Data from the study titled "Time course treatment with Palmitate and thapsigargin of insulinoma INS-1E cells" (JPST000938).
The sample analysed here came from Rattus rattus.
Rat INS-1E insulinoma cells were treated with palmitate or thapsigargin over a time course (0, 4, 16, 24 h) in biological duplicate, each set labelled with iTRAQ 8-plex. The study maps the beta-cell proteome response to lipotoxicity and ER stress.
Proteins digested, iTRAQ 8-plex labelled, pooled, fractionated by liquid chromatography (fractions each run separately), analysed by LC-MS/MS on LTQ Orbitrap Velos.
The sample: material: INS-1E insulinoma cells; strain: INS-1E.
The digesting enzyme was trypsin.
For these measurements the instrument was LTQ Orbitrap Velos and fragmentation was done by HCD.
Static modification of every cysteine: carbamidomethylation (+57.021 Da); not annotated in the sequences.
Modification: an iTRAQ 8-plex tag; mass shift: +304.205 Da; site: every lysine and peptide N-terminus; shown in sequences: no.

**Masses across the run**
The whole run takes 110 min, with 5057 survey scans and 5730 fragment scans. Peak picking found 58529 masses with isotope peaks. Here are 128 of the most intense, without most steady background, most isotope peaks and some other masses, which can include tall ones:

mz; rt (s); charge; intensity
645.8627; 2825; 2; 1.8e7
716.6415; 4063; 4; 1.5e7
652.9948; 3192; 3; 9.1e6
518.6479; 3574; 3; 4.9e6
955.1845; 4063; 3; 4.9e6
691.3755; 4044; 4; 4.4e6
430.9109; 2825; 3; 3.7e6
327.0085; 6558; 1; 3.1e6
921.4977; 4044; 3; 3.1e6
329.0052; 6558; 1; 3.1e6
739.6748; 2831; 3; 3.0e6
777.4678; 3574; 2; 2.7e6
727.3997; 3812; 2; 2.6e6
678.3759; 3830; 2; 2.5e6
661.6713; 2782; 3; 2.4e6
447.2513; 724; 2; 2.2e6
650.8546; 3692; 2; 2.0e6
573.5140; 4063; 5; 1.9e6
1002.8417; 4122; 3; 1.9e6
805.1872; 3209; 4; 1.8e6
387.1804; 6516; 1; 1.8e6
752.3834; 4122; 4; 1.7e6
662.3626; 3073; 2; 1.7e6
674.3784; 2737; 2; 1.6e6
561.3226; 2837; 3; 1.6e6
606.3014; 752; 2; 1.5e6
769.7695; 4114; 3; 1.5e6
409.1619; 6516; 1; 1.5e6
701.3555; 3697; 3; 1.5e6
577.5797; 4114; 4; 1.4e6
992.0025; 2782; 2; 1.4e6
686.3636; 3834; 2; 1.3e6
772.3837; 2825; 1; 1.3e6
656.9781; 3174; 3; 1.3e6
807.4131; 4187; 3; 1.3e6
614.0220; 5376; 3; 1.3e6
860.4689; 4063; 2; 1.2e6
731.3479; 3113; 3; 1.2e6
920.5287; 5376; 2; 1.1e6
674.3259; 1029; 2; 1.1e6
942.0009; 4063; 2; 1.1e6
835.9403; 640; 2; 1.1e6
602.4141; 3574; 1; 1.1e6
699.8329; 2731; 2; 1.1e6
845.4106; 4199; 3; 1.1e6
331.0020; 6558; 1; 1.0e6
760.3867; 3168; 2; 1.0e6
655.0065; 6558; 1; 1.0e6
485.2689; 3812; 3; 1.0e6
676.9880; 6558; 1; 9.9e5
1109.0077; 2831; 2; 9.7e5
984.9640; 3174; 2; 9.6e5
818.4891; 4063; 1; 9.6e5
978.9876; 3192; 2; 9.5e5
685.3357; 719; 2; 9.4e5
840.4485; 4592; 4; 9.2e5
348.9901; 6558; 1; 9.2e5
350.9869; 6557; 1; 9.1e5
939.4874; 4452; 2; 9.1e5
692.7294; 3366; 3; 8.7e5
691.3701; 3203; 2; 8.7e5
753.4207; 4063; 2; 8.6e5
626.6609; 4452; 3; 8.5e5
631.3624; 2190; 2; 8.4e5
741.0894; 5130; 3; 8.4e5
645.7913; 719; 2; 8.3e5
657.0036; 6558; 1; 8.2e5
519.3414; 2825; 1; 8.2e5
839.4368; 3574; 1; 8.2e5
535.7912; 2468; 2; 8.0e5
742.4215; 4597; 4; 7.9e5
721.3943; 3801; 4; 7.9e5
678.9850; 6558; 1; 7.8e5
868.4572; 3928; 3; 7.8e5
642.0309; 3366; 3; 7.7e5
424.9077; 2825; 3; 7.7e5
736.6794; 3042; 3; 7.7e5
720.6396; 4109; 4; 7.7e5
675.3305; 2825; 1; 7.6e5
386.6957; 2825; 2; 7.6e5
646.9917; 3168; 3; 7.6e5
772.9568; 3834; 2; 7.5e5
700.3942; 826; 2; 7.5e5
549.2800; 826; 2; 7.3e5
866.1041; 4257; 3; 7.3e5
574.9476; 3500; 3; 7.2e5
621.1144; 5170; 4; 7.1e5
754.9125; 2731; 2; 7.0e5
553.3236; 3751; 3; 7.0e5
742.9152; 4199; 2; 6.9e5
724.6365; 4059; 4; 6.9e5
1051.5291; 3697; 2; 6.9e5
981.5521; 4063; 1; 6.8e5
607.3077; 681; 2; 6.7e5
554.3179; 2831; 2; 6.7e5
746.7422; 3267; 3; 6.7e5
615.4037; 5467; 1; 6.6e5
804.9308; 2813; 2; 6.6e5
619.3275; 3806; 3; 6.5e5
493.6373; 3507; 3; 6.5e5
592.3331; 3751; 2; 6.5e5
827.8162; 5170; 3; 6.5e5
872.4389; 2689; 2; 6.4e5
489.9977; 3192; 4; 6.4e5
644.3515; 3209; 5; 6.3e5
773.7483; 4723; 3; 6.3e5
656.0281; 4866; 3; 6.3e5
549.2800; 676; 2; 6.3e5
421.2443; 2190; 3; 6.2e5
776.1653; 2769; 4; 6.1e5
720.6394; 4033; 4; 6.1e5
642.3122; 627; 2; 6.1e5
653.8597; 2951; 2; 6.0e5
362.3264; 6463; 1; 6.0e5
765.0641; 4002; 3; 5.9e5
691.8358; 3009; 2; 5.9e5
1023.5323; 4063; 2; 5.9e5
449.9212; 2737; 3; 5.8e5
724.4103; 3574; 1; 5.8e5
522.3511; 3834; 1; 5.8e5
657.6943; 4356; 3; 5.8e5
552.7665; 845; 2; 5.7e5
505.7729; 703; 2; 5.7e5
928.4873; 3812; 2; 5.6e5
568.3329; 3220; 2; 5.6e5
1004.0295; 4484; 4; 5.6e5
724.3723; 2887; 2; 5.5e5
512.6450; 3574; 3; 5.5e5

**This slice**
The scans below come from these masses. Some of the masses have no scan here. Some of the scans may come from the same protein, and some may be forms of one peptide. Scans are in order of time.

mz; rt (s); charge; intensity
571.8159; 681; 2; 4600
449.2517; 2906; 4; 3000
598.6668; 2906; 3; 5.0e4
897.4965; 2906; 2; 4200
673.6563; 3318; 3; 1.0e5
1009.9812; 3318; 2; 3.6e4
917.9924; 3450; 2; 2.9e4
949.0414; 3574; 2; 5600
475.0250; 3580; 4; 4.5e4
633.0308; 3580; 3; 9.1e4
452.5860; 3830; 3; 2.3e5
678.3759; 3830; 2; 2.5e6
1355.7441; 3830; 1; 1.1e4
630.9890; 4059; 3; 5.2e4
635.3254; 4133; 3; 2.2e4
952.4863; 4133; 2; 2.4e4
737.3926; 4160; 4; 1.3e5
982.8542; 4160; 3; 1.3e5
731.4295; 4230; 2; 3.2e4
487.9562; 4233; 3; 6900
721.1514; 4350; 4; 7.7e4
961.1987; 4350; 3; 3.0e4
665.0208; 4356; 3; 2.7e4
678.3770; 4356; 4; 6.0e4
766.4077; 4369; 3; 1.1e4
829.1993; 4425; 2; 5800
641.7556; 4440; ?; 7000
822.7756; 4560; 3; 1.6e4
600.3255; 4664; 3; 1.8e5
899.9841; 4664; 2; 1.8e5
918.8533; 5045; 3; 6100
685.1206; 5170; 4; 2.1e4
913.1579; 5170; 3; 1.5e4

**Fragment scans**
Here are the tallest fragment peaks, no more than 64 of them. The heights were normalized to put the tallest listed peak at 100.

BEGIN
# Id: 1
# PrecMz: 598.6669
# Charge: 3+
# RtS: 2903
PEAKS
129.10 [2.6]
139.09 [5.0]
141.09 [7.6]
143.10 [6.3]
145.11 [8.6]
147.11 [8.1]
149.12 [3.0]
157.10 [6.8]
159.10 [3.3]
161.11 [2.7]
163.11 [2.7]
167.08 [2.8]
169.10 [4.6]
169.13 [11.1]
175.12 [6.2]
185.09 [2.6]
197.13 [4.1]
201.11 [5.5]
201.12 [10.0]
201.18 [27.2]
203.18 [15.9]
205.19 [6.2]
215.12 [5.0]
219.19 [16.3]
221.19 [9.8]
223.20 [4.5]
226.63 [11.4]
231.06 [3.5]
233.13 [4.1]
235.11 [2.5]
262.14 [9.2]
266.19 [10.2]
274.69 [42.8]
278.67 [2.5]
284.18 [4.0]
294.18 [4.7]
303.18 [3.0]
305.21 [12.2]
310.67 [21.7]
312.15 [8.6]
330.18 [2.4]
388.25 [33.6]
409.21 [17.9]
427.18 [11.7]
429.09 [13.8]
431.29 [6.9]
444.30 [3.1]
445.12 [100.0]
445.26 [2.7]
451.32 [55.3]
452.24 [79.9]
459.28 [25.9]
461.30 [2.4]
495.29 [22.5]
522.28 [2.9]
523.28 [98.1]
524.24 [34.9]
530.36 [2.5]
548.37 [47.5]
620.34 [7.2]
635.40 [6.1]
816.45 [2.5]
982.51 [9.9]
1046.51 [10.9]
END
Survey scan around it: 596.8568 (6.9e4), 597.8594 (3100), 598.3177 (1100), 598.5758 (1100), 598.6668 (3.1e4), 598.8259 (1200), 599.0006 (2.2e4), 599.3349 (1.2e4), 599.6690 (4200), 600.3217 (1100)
Peak assignments: 157.10 SP-CO internal, 167.08 SP-H2O internal, 169.10 AP internal, 169.13 PV-CO internal, 185.09 SP internal, 197.13 PV internal, 201.12 LS internal, 231.06 DD internal, 274.69 y2++, 294.18 PPV internal, 305.21 intact tag, 312.15 PVD internal, 409.21 PPVD internal, 427.18 PVDD internal, 451.32 y1, 452.24 b1, 459.28 b2-CH4SO, 495.29 a2, 523.28 b2, 524.24 PPVDD internal, 530.36 y2-H2O, 548.37 y2, 620.34 b3, 635.40 y3, 816.45 b5, 982.51 b7-CH4SO, 1046.51 b7
Ranking:
  M(ox)APPVDDLSPK	0.99

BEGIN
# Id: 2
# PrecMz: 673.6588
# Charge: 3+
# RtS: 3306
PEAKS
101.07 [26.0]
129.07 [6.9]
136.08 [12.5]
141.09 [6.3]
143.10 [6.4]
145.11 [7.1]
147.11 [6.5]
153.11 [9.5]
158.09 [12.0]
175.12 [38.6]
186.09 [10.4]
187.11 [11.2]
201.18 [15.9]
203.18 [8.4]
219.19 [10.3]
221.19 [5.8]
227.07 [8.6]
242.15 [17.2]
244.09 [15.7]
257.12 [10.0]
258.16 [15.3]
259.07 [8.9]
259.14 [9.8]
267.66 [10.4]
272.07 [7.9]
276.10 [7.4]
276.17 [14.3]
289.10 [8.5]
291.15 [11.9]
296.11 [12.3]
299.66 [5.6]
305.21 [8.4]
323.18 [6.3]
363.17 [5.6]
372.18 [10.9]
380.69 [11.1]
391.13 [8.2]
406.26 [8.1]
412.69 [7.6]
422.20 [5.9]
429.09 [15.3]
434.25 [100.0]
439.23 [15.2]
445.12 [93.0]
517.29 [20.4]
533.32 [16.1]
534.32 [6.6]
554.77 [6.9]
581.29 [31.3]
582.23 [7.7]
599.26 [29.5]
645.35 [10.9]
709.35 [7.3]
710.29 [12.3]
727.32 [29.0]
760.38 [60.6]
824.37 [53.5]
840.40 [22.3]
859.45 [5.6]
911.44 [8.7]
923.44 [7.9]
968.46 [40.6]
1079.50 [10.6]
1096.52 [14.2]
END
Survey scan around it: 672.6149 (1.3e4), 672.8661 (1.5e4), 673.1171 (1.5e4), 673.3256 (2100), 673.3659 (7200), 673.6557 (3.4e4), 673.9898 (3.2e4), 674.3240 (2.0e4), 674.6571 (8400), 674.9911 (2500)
Peak assignments: 101.07 imm(Q), 129.07 GA internal, 136.08 imm(Y), 158.09 y1-NH3, 175.12 y1, 186.09 QG internal, 242.15 LQ internal, 244.09 QD internal, 257.12 QGA internal, 258.16 y2-H2O, 259.14 y2-NH3, 276.10 M(ox)Q internal, 276.17 y2, 289.10 QC internal, 305.21 intact tag, 391.13 M(ox)QD internal, 406.26 a1, 422.20 y3-NH3, 434.25 b1, 439.23 y3, 517.29 b2-CH4SO, 581.29 b2, 582.23 y4-NH3, 599.26 y4, 645.35 b3-CH4SO, 709.35 b3, 710.29 y5-NH3, 727.32 y5, 760.38 b4-CH4SO, 824.37 b4, 840.40 y6, 859.45 b5-CH4SO, 911.44 y7, 923.44 b5, 968.46 y8, 1079.50 y9-NH3, 1096.52 y9
Ranking:
  EM(ox)QDVQGALQCYTR	0.99

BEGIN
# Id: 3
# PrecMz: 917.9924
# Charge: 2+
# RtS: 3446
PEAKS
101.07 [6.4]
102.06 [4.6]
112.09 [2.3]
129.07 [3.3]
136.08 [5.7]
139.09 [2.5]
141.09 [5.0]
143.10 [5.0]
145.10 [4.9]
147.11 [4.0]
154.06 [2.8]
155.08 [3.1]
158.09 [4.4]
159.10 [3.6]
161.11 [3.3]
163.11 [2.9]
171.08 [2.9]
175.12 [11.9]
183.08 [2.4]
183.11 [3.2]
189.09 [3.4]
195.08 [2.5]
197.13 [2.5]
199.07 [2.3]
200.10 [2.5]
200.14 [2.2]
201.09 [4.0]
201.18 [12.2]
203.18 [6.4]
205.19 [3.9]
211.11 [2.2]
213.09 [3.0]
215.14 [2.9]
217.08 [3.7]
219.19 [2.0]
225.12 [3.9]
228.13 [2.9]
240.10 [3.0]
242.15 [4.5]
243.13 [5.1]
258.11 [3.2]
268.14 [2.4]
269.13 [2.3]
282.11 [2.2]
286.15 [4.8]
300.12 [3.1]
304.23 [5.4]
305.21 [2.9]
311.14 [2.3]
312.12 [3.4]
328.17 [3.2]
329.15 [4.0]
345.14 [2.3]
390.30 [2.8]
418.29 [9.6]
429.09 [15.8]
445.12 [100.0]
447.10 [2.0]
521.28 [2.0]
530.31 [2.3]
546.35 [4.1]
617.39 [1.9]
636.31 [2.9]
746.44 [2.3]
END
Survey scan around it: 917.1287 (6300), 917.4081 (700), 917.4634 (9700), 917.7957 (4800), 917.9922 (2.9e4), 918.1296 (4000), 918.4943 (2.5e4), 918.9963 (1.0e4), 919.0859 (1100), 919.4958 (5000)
Peak assignments: 101.07 imm(Q), 102.06 imm(E), 112.09 imm(R-NH3), 158.09 y1-NH3, 175.12 y1, 286.15 y2-NH3, 305.21 intact tag, 390.30 a1, 418.29 b1, 530.31 y4, 546.35 b2, 617.39 b3, 636.31 y11-H2O++, 746.44 b4
Ranking:
  LQAELETSEQVQR	0.90

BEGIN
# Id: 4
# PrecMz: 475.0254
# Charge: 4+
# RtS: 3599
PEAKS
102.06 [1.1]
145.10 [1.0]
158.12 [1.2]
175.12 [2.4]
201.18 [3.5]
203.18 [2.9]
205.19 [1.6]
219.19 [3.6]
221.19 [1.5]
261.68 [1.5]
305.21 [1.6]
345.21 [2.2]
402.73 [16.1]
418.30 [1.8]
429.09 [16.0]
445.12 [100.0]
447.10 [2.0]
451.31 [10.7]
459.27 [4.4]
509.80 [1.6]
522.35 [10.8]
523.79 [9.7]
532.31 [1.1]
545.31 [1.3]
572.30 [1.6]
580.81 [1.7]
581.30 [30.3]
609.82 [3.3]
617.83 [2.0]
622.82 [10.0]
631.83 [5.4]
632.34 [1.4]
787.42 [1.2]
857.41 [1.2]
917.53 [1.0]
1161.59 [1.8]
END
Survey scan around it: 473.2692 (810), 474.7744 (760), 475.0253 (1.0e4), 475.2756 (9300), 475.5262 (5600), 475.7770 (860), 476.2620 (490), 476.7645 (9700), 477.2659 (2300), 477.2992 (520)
Peak assignments: 102.06 imm(E), 261.68 y2++, 305.21 intact tag, 345.21 b3++, 402.73 b4++, 418.30 b1, 451.31 y1, 459.27 b5++, 522.35 y2, 523.79 b6++, 572.30 b7-H2O++, 581.30 b7++, 622.82 b8-H2O++, 631.83 b8++, 632.34 b8++ isotope, 787.42 b4-NH3, 917.53 b5, 1161.59 b7
Ranking:
  IRDDLEDTLAK	0.99

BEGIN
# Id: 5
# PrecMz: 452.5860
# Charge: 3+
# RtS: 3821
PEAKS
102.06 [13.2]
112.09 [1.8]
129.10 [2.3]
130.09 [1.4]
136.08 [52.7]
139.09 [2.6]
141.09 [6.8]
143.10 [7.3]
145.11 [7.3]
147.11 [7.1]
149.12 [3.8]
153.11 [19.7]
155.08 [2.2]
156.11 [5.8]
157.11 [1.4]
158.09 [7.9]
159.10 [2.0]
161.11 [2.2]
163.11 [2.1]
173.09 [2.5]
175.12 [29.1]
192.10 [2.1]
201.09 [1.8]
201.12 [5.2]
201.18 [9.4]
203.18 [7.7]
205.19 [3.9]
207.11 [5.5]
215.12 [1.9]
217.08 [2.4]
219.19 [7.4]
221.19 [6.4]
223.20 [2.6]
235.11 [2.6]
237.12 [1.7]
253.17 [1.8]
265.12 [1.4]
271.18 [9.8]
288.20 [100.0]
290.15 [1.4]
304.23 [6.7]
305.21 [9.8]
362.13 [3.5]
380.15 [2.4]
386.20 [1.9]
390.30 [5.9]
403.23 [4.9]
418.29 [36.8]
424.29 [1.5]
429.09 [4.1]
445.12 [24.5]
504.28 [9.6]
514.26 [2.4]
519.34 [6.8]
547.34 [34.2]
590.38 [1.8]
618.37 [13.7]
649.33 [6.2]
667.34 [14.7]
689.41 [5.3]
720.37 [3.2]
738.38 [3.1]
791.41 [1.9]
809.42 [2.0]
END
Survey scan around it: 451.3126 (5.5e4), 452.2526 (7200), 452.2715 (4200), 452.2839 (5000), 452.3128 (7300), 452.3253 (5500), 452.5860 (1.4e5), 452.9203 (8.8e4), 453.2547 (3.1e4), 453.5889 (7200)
Peak assignments: 102.06 imm(E), 112.09 imm(R-NH3), 136.08 imm(Y), 157.11 y1-H2O, 158.09 y1-NH3, 173.09 EA-CO internal, 175.12 y1, 201.09 EA internal, 207.11 AY-CO internal, 217.08 TD internal, 235.11 AY internal, 237.12 YT-CO internal, 265.12 YT internal, 271.18 y2-NH3, 288.20 y2, 305.21 intact tag, 362.13 YTD-H2O internal, 380.15 YTD internal, 386.20 y3-NH3, 390.30 a1, 403.23 y3, 418.29 b1, 504.28 y4, 519.34 a2, 547.34 b2, 590.38 a3, 618.37 b3, 649.33 y5-H2O, 667.34 y5, 689.41 b4, 720.37 y6-H2O, 738.38 y6, 791.41 y7-H2O, 809.42 y7
Ranking:
  LEAAYTDLR	0.99

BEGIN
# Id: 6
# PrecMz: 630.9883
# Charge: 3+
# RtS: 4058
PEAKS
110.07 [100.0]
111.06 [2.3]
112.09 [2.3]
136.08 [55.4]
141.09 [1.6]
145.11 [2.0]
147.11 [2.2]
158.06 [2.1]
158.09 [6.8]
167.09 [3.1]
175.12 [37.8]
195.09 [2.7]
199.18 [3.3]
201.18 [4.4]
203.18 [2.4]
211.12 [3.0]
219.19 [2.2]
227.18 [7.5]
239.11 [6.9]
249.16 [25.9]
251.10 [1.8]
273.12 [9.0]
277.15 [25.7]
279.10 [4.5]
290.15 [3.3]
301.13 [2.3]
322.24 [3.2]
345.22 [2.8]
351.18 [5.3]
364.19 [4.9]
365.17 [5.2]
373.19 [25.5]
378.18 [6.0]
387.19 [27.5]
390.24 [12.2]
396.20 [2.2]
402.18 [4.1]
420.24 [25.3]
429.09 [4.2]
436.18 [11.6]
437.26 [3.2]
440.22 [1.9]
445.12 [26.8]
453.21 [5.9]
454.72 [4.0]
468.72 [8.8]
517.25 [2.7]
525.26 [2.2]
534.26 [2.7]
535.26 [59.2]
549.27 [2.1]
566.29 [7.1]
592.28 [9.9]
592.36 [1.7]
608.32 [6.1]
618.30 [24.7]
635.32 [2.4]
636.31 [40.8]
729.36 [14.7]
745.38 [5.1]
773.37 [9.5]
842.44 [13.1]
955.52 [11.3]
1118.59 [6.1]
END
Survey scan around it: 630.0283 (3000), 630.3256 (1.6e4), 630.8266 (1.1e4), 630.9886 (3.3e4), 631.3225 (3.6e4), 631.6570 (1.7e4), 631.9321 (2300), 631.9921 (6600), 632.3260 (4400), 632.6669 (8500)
Peak assignments: 110.07 imm(H), 112.09 imm(R-NH3), 136.08 imm(Y), 158.09 y1-NH3, 175.12 y1, 199.18 LL-CO internal, 211.12 TH-CO internal, 227.18 LL internal, 239.11 TH internal, 249.16 YL-CO internal, 251.10 YD-CO internal, 273.12 y2-NH3, 277.15 YL internal, 279.10 YD internal, 290.15 y2, 301.13 HY internal, 378.18 b4-H2O++, 387.19 b4++, 390.24 YLL internal, 402.18 THY internal, 420.24 b1, 436.18 y3-NH3, 440.22 YIY internal, 453.21 y3, 468.72 b5++, 517.25 b2-H2O, 525.26 b6++, 535.26 b2, 549.27 y4-NH3, 566.29 y4, 608.32 a3, 618.30 b3-H2O, 636.31 b3, 729.36 y5, 745.38 a4, 773.37 b4, 842.44 y6, 955.52 y7, 1118.59 y8
Ranking:
  DDTHYLLYIYDR	0.99

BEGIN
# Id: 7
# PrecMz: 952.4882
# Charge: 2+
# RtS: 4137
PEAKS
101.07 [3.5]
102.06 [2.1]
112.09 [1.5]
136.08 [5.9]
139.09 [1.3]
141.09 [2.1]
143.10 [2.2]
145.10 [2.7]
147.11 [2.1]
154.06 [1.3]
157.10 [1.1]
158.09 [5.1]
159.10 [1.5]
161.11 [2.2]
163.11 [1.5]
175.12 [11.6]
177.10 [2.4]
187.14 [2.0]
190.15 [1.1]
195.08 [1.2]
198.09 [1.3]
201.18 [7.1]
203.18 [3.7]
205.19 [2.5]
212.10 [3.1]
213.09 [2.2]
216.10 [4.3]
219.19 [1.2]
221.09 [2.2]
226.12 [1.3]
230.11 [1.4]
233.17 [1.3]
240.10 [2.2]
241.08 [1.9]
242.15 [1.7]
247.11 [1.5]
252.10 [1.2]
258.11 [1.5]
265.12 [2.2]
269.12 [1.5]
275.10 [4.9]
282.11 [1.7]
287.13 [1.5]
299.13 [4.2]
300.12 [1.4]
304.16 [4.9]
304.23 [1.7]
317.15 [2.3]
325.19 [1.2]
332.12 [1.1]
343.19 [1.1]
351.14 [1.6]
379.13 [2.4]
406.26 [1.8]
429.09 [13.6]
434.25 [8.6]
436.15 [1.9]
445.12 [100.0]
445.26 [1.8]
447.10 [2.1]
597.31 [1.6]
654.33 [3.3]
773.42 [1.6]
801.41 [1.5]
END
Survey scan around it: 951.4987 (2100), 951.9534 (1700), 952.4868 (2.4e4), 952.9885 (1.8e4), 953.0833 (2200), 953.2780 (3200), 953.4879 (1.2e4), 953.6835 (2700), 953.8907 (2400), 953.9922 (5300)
Peak assignments: 101.07 imm(Q), 102.06 imm(E), 112.09 imm(R-NH3), 136.08 imm(Y), 158.09 y1-NH3, 175.12 y1, 287.13 y2-NH3, 304.16 y2, 406.26 a1, 434.25 b1, 597.31 b2, 654.33 b3, 773.42 a4, 801.41 b4
Ranking:
  EYGFISQTLQEER	0.99

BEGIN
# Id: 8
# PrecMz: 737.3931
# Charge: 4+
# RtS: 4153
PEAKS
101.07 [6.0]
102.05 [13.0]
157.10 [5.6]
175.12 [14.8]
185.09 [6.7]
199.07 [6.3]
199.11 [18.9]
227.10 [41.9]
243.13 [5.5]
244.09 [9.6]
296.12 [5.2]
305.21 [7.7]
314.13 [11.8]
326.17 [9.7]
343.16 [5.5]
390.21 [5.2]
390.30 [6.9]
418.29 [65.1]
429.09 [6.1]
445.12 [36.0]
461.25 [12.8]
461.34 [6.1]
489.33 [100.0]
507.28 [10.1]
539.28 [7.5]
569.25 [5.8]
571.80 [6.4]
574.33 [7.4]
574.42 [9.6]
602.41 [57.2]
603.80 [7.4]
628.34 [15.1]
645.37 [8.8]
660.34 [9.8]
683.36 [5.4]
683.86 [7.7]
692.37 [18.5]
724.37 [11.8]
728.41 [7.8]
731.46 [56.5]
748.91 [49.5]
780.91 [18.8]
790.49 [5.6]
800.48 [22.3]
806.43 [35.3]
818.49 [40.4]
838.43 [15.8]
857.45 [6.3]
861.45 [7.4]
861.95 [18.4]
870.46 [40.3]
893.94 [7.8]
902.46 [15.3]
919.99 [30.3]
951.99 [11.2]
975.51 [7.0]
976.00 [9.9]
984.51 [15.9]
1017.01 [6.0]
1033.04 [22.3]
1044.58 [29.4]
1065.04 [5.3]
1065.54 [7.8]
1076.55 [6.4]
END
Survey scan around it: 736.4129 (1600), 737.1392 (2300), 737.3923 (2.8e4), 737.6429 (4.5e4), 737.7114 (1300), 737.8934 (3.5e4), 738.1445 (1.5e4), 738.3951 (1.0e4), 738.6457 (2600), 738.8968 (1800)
Peak assignments: 101.07 imm(Q), 102.05 imm(E), 157.10 SP-CO internal, 175.12 y1, 185.09 SP internal, 199.11 PE-CO internal, 227.10 PE internal, 243.13 LE internal, 244.09 QD internal, 296.12 ESP-H2O internal, 305.21 intact tag, 314.13 ESP internal, 326.17 PEV internal, 343.16 VQD internal, 390.21 y3, 390.30 a1, 418.29 b1, 461.25 y4, 461.34 a2, 489.33 b2, 507.28 y9-CH4SO++, 539.28 y9++, 569.25 PEVQD internal, 571.80 y10-CH4SO++, 574.33 y5, 574.42 a3, 602.41 b3, 603.80 y10++, 628.34 y6-NH3, 645.37 y6, 660.34 y11++, 692.37 y12-CH4SO++, 724.37 y12++, 728.41 y7-CH4SO, 731.46 b4, 748.91 y13-CH4SO++, 780.91 y13++, 790.49 a5, 800.48 b5-H2O, 806.43 y14-CH4SO++, 818.49 b5, 838.43 y14++, 857.45 y8-CH4SO, 870.46 y15-CH4SO++, 893.94 y15-NH3++, 902.46 y15++, 919.99 y16-CH4SO++, 951.99 y16++, 1033.04 y18-CH4SO++, 1044.58 b7, 1065.04 y18++, 1065.54 y18++ isotope
Ranking:
  LALESPEVQDLQLEREM(ox)ALATNR	0.99

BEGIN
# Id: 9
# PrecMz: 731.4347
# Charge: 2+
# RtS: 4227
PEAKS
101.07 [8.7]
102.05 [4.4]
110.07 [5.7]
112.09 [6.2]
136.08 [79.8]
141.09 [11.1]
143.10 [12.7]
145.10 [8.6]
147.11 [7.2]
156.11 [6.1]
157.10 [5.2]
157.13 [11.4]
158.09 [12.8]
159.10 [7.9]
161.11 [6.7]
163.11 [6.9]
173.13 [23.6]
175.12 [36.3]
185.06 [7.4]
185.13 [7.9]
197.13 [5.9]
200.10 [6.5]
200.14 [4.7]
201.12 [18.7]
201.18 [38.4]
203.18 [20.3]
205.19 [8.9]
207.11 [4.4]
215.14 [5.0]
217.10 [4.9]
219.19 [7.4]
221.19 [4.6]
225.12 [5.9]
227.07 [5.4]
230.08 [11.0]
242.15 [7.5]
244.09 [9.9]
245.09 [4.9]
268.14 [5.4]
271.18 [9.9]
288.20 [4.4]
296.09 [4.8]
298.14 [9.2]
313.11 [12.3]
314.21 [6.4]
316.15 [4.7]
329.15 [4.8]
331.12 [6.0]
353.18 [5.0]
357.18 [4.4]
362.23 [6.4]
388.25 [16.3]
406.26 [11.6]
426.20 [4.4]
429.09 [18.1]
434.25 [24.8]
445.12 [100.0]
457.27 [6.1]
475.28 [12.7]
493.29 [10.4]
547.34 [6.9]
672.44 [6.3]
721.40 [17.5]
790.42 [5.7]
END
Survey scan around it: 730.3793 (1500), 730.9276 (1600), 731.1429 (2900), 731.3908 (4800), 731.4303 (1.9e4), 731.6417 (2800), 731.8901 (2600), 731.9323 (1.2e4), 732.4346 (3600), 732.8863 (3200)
Peak assignments: 101.07 imm(Q), 102.05 imm(E), 112.09 imm(R-NH3), 158.09 y1-NH3, 175.12 y1, 271.18 y2-NH3, 288.20 y2, 406.26 a1, 434.25 b1, 547.34 b2, 672.44 y6, 790.42 b4
Ranking:
  ELQDSILALR	0.98

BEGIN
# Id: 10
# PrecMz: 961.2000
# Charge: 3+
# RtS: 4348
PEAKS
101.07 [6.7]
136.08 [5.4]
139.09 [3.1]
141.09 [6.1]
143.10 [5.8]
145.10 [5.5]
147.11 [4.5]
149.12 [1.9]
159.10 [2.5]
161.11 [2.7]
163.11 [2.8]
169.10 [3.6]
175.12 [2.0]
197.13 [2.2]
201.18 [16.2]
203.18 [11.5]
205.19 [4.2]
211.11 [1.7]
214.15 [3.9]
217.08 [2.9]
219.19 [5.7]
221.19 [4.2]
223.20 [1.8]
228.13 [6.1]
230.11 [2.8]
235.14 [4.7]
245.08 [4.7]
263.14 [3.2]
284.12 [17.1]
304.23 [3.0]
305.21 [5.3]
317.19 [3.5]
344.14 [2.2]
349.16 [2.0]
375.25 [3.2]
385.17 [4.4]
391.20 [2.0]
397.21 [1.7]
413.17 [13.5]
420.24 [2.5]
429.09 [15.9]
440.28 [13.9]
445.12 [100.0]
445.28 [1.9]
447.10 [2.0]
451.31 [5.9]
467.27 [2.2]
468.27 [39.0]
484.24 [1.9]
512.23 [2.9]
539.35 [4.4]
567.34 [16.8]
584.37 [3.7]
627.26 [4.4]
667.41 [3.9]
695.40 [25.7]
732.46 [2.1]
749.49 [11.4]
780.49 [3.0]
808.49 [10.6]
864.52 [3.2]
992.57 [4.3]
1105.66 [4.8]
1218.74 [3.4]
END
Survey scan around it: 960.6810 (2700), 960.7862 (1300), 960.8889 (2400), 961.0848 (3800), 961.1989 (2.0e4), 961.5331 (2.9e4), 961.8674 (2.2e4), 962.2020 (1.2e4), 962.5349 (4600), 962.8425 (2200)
Peak assignments: 101.07 imm(Q), 136.08 imm(Y), 284.12 PAD internal, 305.21 intact tag, 344.14 DEV internal, 375.25 y4++, 397.21 LPAD internal, 413.17 PADE internal, 440.28 a1, 451.31 y1, 468.27 b1, 512.23 PADEV internal, 539.35 a2, 567.34 b2, 627.26 PADEVD internal, 667.41 a3, 695.40 b3, 732.46 y4-NH3, 749.49 y4, 780.49 a4, 808.49 b4, 864.52 y5, 992.57 y6, 1105.66 y7, 1218.74 y8
Ranking:
  YVQLPADEVDTQLLQDAARK	0.99

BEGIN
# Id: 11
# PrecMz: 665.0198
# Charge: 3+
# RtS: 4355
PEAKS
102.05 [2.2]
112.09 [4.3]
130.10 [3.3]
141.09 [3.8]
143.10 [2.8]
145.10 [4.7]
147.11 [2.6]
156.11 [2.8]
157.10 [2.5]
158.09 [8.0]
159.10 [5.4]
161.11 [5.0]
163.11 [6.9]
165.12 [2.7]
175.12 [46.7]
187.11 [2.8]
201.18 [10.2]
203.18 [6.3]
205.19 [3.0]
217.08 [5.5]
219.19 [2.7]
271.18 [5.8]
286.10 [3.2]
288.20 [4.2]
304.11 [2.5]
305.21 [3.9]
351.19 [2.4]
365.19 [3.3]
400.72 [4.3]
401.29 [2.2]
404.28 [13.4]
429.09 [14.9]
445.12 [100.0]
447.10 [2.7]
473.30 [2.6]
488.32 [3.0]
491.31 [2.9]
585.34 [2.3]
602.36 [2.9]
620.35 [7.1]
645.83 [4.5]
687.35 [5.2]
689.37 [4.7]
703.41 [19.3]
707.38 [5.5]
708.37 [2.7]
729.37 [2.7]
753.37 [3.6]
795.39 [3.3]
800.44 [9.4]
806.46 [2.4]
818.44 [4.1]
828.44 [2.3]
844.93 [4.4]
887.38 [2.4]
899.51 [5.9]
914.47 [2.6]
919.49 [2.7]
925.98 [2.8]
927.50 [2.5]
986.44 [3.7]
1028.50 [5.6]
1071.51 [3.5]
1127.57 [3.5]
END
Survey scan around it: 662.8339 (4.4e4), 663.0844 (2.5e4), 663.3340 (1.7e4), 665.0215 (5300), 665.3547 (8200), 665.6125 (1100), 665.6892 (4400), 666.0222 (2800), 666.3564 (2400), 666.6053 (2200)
Peak assignments: -
Ranking: unidentified

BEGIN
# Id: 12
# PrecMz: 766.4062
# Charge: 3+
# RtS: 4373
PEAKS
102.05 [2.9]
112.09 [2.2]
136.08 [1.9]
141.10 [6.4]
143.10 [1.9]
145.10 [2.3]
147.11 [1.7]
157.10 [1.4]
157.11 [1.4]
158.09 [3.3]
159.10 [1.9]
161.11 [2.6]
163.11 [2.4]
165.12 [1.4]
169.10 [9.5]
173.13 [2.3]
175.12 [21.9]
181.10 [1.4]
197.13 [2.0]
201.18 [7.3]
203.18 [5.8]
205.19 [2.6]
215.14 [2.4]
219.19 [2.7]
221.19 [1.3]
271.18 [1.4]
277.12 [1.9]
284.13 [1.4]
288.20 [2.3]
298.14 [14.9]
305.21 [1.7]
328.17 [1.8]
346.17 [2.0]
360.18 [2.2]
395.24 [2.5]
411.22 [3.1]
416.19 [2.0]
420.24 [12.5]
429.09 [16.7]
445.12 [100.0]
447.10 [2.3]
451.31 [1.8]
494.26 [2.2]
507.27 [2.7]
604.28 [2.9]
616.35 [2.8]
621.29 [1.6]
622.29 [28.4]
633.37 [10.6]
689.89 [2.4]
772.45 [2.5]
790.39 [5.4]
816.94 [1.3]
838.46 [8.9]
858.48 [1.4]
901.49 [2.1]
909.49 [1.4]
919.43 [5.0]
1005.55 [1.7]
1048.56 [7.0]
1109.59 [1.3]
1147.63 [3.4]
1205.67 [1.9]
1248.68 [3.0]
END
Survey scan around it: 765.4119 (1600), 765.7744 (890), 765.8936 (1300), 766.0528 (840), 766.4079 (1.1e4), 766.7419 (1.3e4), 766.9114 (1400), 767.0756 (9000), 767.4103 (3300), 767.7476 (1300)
Peak assignments: 102.05 imm(E), 112.09 imm(R-NH3), 157.11 y1-H2O, 158.09 y1-NH3, 175.12 y1, 271.18 y2-NH3, 284.13 DPA internal, 288.20 y2, 298.14 PAE internal, 305.21 intact tag, 328.17 PTF-H2O internal, 346.17 PTF internal, 395.24 y6++, 411.22 PAEL internal, 420.24 b1, 507.27 b2, 604.28 b3-H2O, 616.35 y5-NH3, 622.29 b3, 633.37 y5, 689.89 y11++, 772.45 y6-NH3, 790.39 b5, 838.46 y14++, 901.49 y7-NH3, 919.43 b6, 1048.56 y8-NH3, 1147.63 y9-NH3, 1248.68 y10-NH3
Ranking:
  DSDPAELTVFERPTFLR	0.99

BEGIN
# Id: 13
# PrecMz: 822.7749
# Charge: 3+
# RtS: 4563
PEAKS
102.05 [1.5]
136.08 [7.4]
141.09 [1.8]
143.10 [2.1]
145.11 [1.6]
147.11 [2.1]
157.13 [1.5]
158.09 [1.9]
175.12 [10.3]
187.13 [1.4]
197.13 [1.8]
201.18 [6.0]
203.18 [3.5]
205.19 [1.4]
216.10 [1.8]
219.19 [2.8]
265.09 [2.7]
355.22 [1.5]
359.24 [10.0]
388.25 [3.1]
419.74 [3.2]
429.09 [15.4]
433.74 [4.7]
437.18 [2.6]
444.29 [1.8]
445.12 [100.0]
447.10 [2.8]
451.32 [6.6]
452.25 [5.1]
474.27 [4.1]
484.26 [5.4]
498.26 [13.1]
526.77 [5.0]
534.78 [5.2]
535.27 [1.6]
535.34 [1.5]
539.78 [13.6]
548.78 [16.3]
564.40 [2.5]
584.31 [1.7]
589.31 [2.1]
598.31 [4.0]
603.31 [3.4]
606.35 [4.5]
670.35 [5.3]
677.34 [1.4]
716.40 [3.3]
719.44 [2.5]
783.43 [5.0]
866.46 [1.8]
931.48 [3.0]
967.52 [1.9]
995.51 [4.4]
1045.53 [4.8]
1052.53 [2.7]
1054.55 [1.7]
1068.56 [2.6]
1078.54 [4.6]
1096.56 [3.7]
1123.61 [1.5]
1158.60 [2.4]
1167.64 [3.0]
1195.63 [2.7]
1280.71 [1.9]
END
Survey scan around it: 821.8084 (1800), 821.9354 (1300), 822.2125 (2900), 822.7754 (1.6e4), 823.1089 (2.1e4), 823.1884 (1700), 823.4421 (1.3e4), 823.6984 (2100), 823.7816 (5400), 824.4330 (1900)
Peak assignments: 102.05 imm(E), 158.09 y1-NH3, 175.12 y1, 359.24 y3, 433.74 b4++, 474.27 y4, 498.26 b5++, 539.78 b6-H2O++, 548.78 b6++, 589.31 b7-H2O++, 598.31 b7++, 603.31 y5, 716.40 y6, 866.46 b4, 931.48 y8, 967.52 a5, 995.51 b5, 1045.53 y9, 1054.55 b15++, 1068.56 a6, 1078.54 b6-H2O, 1096.56 b6, 1167.64 a7, 1195.63 b7
Ranking:
  RFEEETVLLNSQLEDAIR	0.99

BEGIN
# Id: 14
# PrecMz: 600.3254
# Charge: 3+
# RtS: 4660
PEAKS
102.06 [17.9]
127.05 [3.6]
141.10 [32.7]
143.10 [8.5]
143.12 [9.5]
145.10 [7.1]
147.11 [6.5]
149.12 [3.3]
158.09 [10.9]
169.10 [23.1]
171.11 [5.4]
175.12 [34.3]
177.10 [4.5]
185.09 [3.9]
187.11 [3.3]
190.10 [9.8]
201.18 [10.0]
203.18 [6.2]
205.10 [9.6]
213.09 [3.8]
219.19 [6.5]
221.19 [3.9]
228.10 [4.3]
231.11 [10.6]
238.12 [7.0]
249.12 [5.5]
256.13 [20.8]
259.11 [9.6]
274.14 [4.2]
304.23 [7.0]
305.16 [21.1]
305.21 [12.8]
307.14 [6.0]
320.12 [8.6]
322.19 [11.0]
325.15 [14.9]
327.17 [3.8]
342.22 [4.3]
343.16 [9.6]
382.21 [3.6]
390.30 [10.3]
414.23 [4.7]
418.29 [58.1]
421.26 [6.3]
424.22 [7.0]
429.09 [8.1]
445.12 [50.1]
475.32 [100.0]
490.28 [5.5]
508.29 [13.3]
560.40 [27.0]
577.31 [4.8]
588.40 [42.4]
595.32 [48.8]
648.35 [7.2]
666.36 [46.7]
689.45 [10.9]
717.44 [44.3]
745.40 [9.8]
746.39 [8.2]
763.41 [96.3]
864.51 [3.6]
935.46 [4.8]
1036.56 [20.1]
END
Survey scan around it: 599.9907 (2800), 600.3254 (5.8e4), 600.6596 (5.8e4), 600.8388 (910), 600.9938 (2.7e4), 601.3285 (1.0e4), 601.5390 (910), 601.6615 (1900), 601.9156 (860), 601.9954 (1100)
Peak assignments: 102.06 imm(E), 141.10 PA-CO internal, 143.12 GL-CO internal, 158.09 y1-NH3, 169.10 PA internal, 171.11 GL internal, 175.12 y1, 177.10 FG-CO internal, 185.09 DP-CO internal, 187.11 SV internal, 205.10 FG internal, 213.09 DP internal, 238.12 PAS-H2O internal, 256.13 PAS internal, 274.14 SSV internal, 305.16 y2-NH3, 305.21 intact tag, 320.12 FGD internal, 322.19 y2, 343.16 PASS internal, 382.21 y7++, 390.30 a1, 418.29 b1, 421.26 y3, 475.32 b2, 490.28 y4-H2O, 508.29 y4, 560.40 a3, 577.31 y5-H2O, 588.40 b3, 595.32 y5, 648.35 y6-H2O, 666.36 y6, 689.45 a4, 717.44 b4, 745.40 y7-H2O, 746.39 y7-NH3, 763.41 y7, 864.51 b5, 935.46 y9, 1036.56 b7
Ranking:
  LGLEFGDPASSVFR	0.99

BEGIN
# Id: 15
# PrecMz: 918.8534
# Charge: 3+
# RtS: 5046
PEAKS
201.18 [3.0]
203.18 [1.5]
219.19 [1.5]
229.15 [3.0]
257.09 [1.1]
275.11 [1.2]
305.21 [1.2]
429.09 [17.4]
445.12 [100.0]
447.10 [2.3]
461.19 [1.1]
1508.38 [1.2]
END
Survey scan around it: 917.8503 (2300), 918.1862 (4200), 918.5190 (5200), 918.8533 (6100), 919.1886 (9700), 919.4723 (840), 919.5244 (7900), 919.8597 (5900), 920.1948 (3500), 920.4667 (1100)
Peak assignments: -
Ranking: unknown

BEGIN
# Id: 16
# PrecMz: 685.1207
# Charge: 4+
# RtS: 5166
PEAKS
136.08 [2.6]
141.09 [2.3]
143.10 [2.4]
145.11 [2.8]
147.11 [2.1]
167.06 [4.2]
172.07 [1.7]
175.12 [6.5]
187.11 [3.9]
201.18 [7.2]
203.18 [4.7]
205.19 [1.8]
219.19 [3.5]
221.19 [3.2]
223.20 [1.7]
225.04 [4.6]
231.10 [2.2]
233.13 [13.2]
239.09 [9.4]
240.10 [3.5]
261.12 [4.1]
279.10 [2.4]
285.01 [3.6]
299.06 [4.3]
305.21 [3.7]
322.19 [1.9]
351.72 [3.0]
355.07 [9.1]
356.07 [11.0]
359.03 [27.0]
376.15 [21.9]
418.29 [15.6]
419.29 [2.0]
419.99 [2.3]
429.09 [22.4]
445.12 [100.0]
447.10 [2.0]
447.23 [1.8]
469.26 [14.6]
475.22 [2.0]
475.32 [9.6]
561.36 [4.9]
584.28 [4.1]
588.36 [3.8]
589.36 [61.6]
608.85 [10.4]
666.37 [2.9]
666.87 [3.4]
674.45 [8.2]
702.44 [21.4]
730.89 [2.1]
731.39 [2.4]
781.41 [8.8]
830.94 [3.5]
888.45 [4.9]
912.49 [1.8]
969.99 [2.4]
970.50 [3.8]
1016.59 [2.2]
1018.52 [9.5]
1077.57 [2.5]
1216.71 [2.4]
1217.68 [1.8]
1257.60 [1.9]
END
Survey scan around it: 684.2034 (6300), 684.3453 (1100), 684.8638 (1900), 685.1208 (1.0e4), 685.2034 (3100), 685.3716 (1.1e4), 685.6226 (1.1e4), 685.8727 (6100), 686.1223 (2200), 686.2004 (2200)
Peak assignments: 136.08 imm(Y), 175.12 y1, 305.21 intact tag, 322.19 y2, 376.15 PYD internal, 418.29 b1, 419.29 b1 isotope, 469.26 y3, 475.22 PYDV internal, 475.32 b2, 561.36 a3, 584.28 y4, 589.36 b3, 608.85 y7++, 666.37 y8++, 666.87 y8++ isotope, 674.45 a4, 702.44 b4, 730.89 y9++, 731.39 y9++ isotope, 781.41 y10++, 830.94 y11++, 888.45 y12++, 969.99 y13++, 970.50 y13++ isotope, 1016.59 y5, 1018.52 y14++, 1077.57 b7, 1216.71 y7
Ranking:
  LGNLPYDVTEDSIKDFFR	0.99

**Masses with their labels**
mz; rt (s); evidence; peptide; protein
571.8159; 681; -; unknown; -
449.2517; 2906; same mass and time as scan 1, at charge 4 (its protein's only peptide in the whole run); M(ox)APPVDDLSPK; Phf3 (rests on one peptide)
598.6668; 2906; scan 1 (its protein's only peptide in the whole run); M(ox)APPVDDLSPK; Phf3 (rests on one peptide)
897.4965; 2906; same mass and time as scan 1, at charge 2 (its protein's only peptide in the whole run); M(ox)APPVDDLSPK; Phf3 (rests on one peptide)
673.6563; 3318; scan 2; EM(ox)QDVQGALQCYTR; Ogt
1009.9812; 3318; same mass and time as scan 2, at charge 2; EM(ox)QDVQGALQCYTR; Ogt
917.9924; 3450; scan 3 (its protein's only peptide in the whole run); LQAELETSEQVQR; Rabep2 (rests on one peptide)
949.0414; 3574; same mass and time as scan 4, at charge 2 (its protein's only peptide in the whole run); IRDDLEDTLAK; Akap9 (rests on one peptide)
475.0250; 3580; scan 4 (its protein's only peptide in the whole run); IRDDLEDTLAK; Akap9 (rests on one peptide)
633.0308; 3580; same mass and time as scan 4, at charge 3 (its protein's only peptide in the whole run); IRDDLEDTLAK; Akap9 (rests on one peptide)
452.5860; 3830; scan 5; LEAAYTDLR; Tbca
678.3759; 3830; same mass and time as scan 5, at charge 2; LEAAYTDLR; Tbca
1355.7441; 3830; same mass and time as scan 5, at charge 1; LEAAYTDLR; Tbca
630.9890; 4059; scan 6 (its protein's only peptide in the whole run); DDTHYLLYIYDR; Exosc10 (rests on one peptide)
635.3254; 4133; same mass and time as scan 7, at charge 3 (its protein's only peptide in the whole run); EYGFISQTLQEER; Tmcc3 (rests on one peptide)
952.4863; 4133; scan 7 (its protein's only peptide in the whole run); EYGFISQTLQEER; Tmcc3 (rests on one peptide)
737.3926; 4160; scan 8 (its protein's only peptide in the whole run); LALESPEVQDLQLEREM(ox)ALATNR; Vps37c (rests on one peptide)
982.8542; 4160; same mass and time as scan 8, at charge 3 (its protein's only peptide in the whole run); LALESPEVQDLQLEREM(ox)ALATNR; Vps37c (rests on one peptide)
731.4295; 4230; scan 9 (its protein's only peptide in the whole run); ELQDSILALR; Cdan1 (rests on one peptide)
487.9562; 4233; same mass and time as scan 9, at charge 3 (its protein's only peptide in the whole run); ELQDSILALR; Cdan1 (rests on one peptide)
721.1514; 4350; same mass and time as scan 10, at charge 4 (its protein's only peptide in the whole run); YVQLPADEVDTQLLQDAARK; Lsm2 (rests on one peptide)
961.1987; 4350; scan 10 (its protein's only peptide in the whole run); YVQLPADEVDTQLLQDAARK; Lsm2 (rests on one peptide)
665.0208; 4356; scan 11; unknown; -
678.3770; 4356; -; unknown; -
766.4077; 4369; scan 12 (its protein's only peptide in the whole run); DSDPAELTVFERPTFLR; Robo2 (rests on one peptide)
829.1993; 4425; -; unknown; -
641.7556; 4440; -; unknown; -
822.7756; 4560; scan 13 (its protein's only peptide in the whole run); RFEEETVLLNSQLEDAIR; Bicd1 (rests on one peptide)
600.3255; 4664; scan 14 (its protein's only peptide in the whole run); LGLEFGDPASSVFR; Pde12 (rests on one peptide)
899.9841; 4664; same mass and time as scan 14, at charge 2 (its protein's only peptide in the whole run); LGLEFGDPASSVFR; Pde12 (rests on one peptide)
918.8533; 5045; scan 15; unknown; -
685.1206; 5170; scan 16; LGNLPYDVTEDSIKDFFR; Eif4b
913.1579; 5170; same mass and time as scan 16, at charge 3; LGNLPYDVTEDSIKDFFR; Eif4b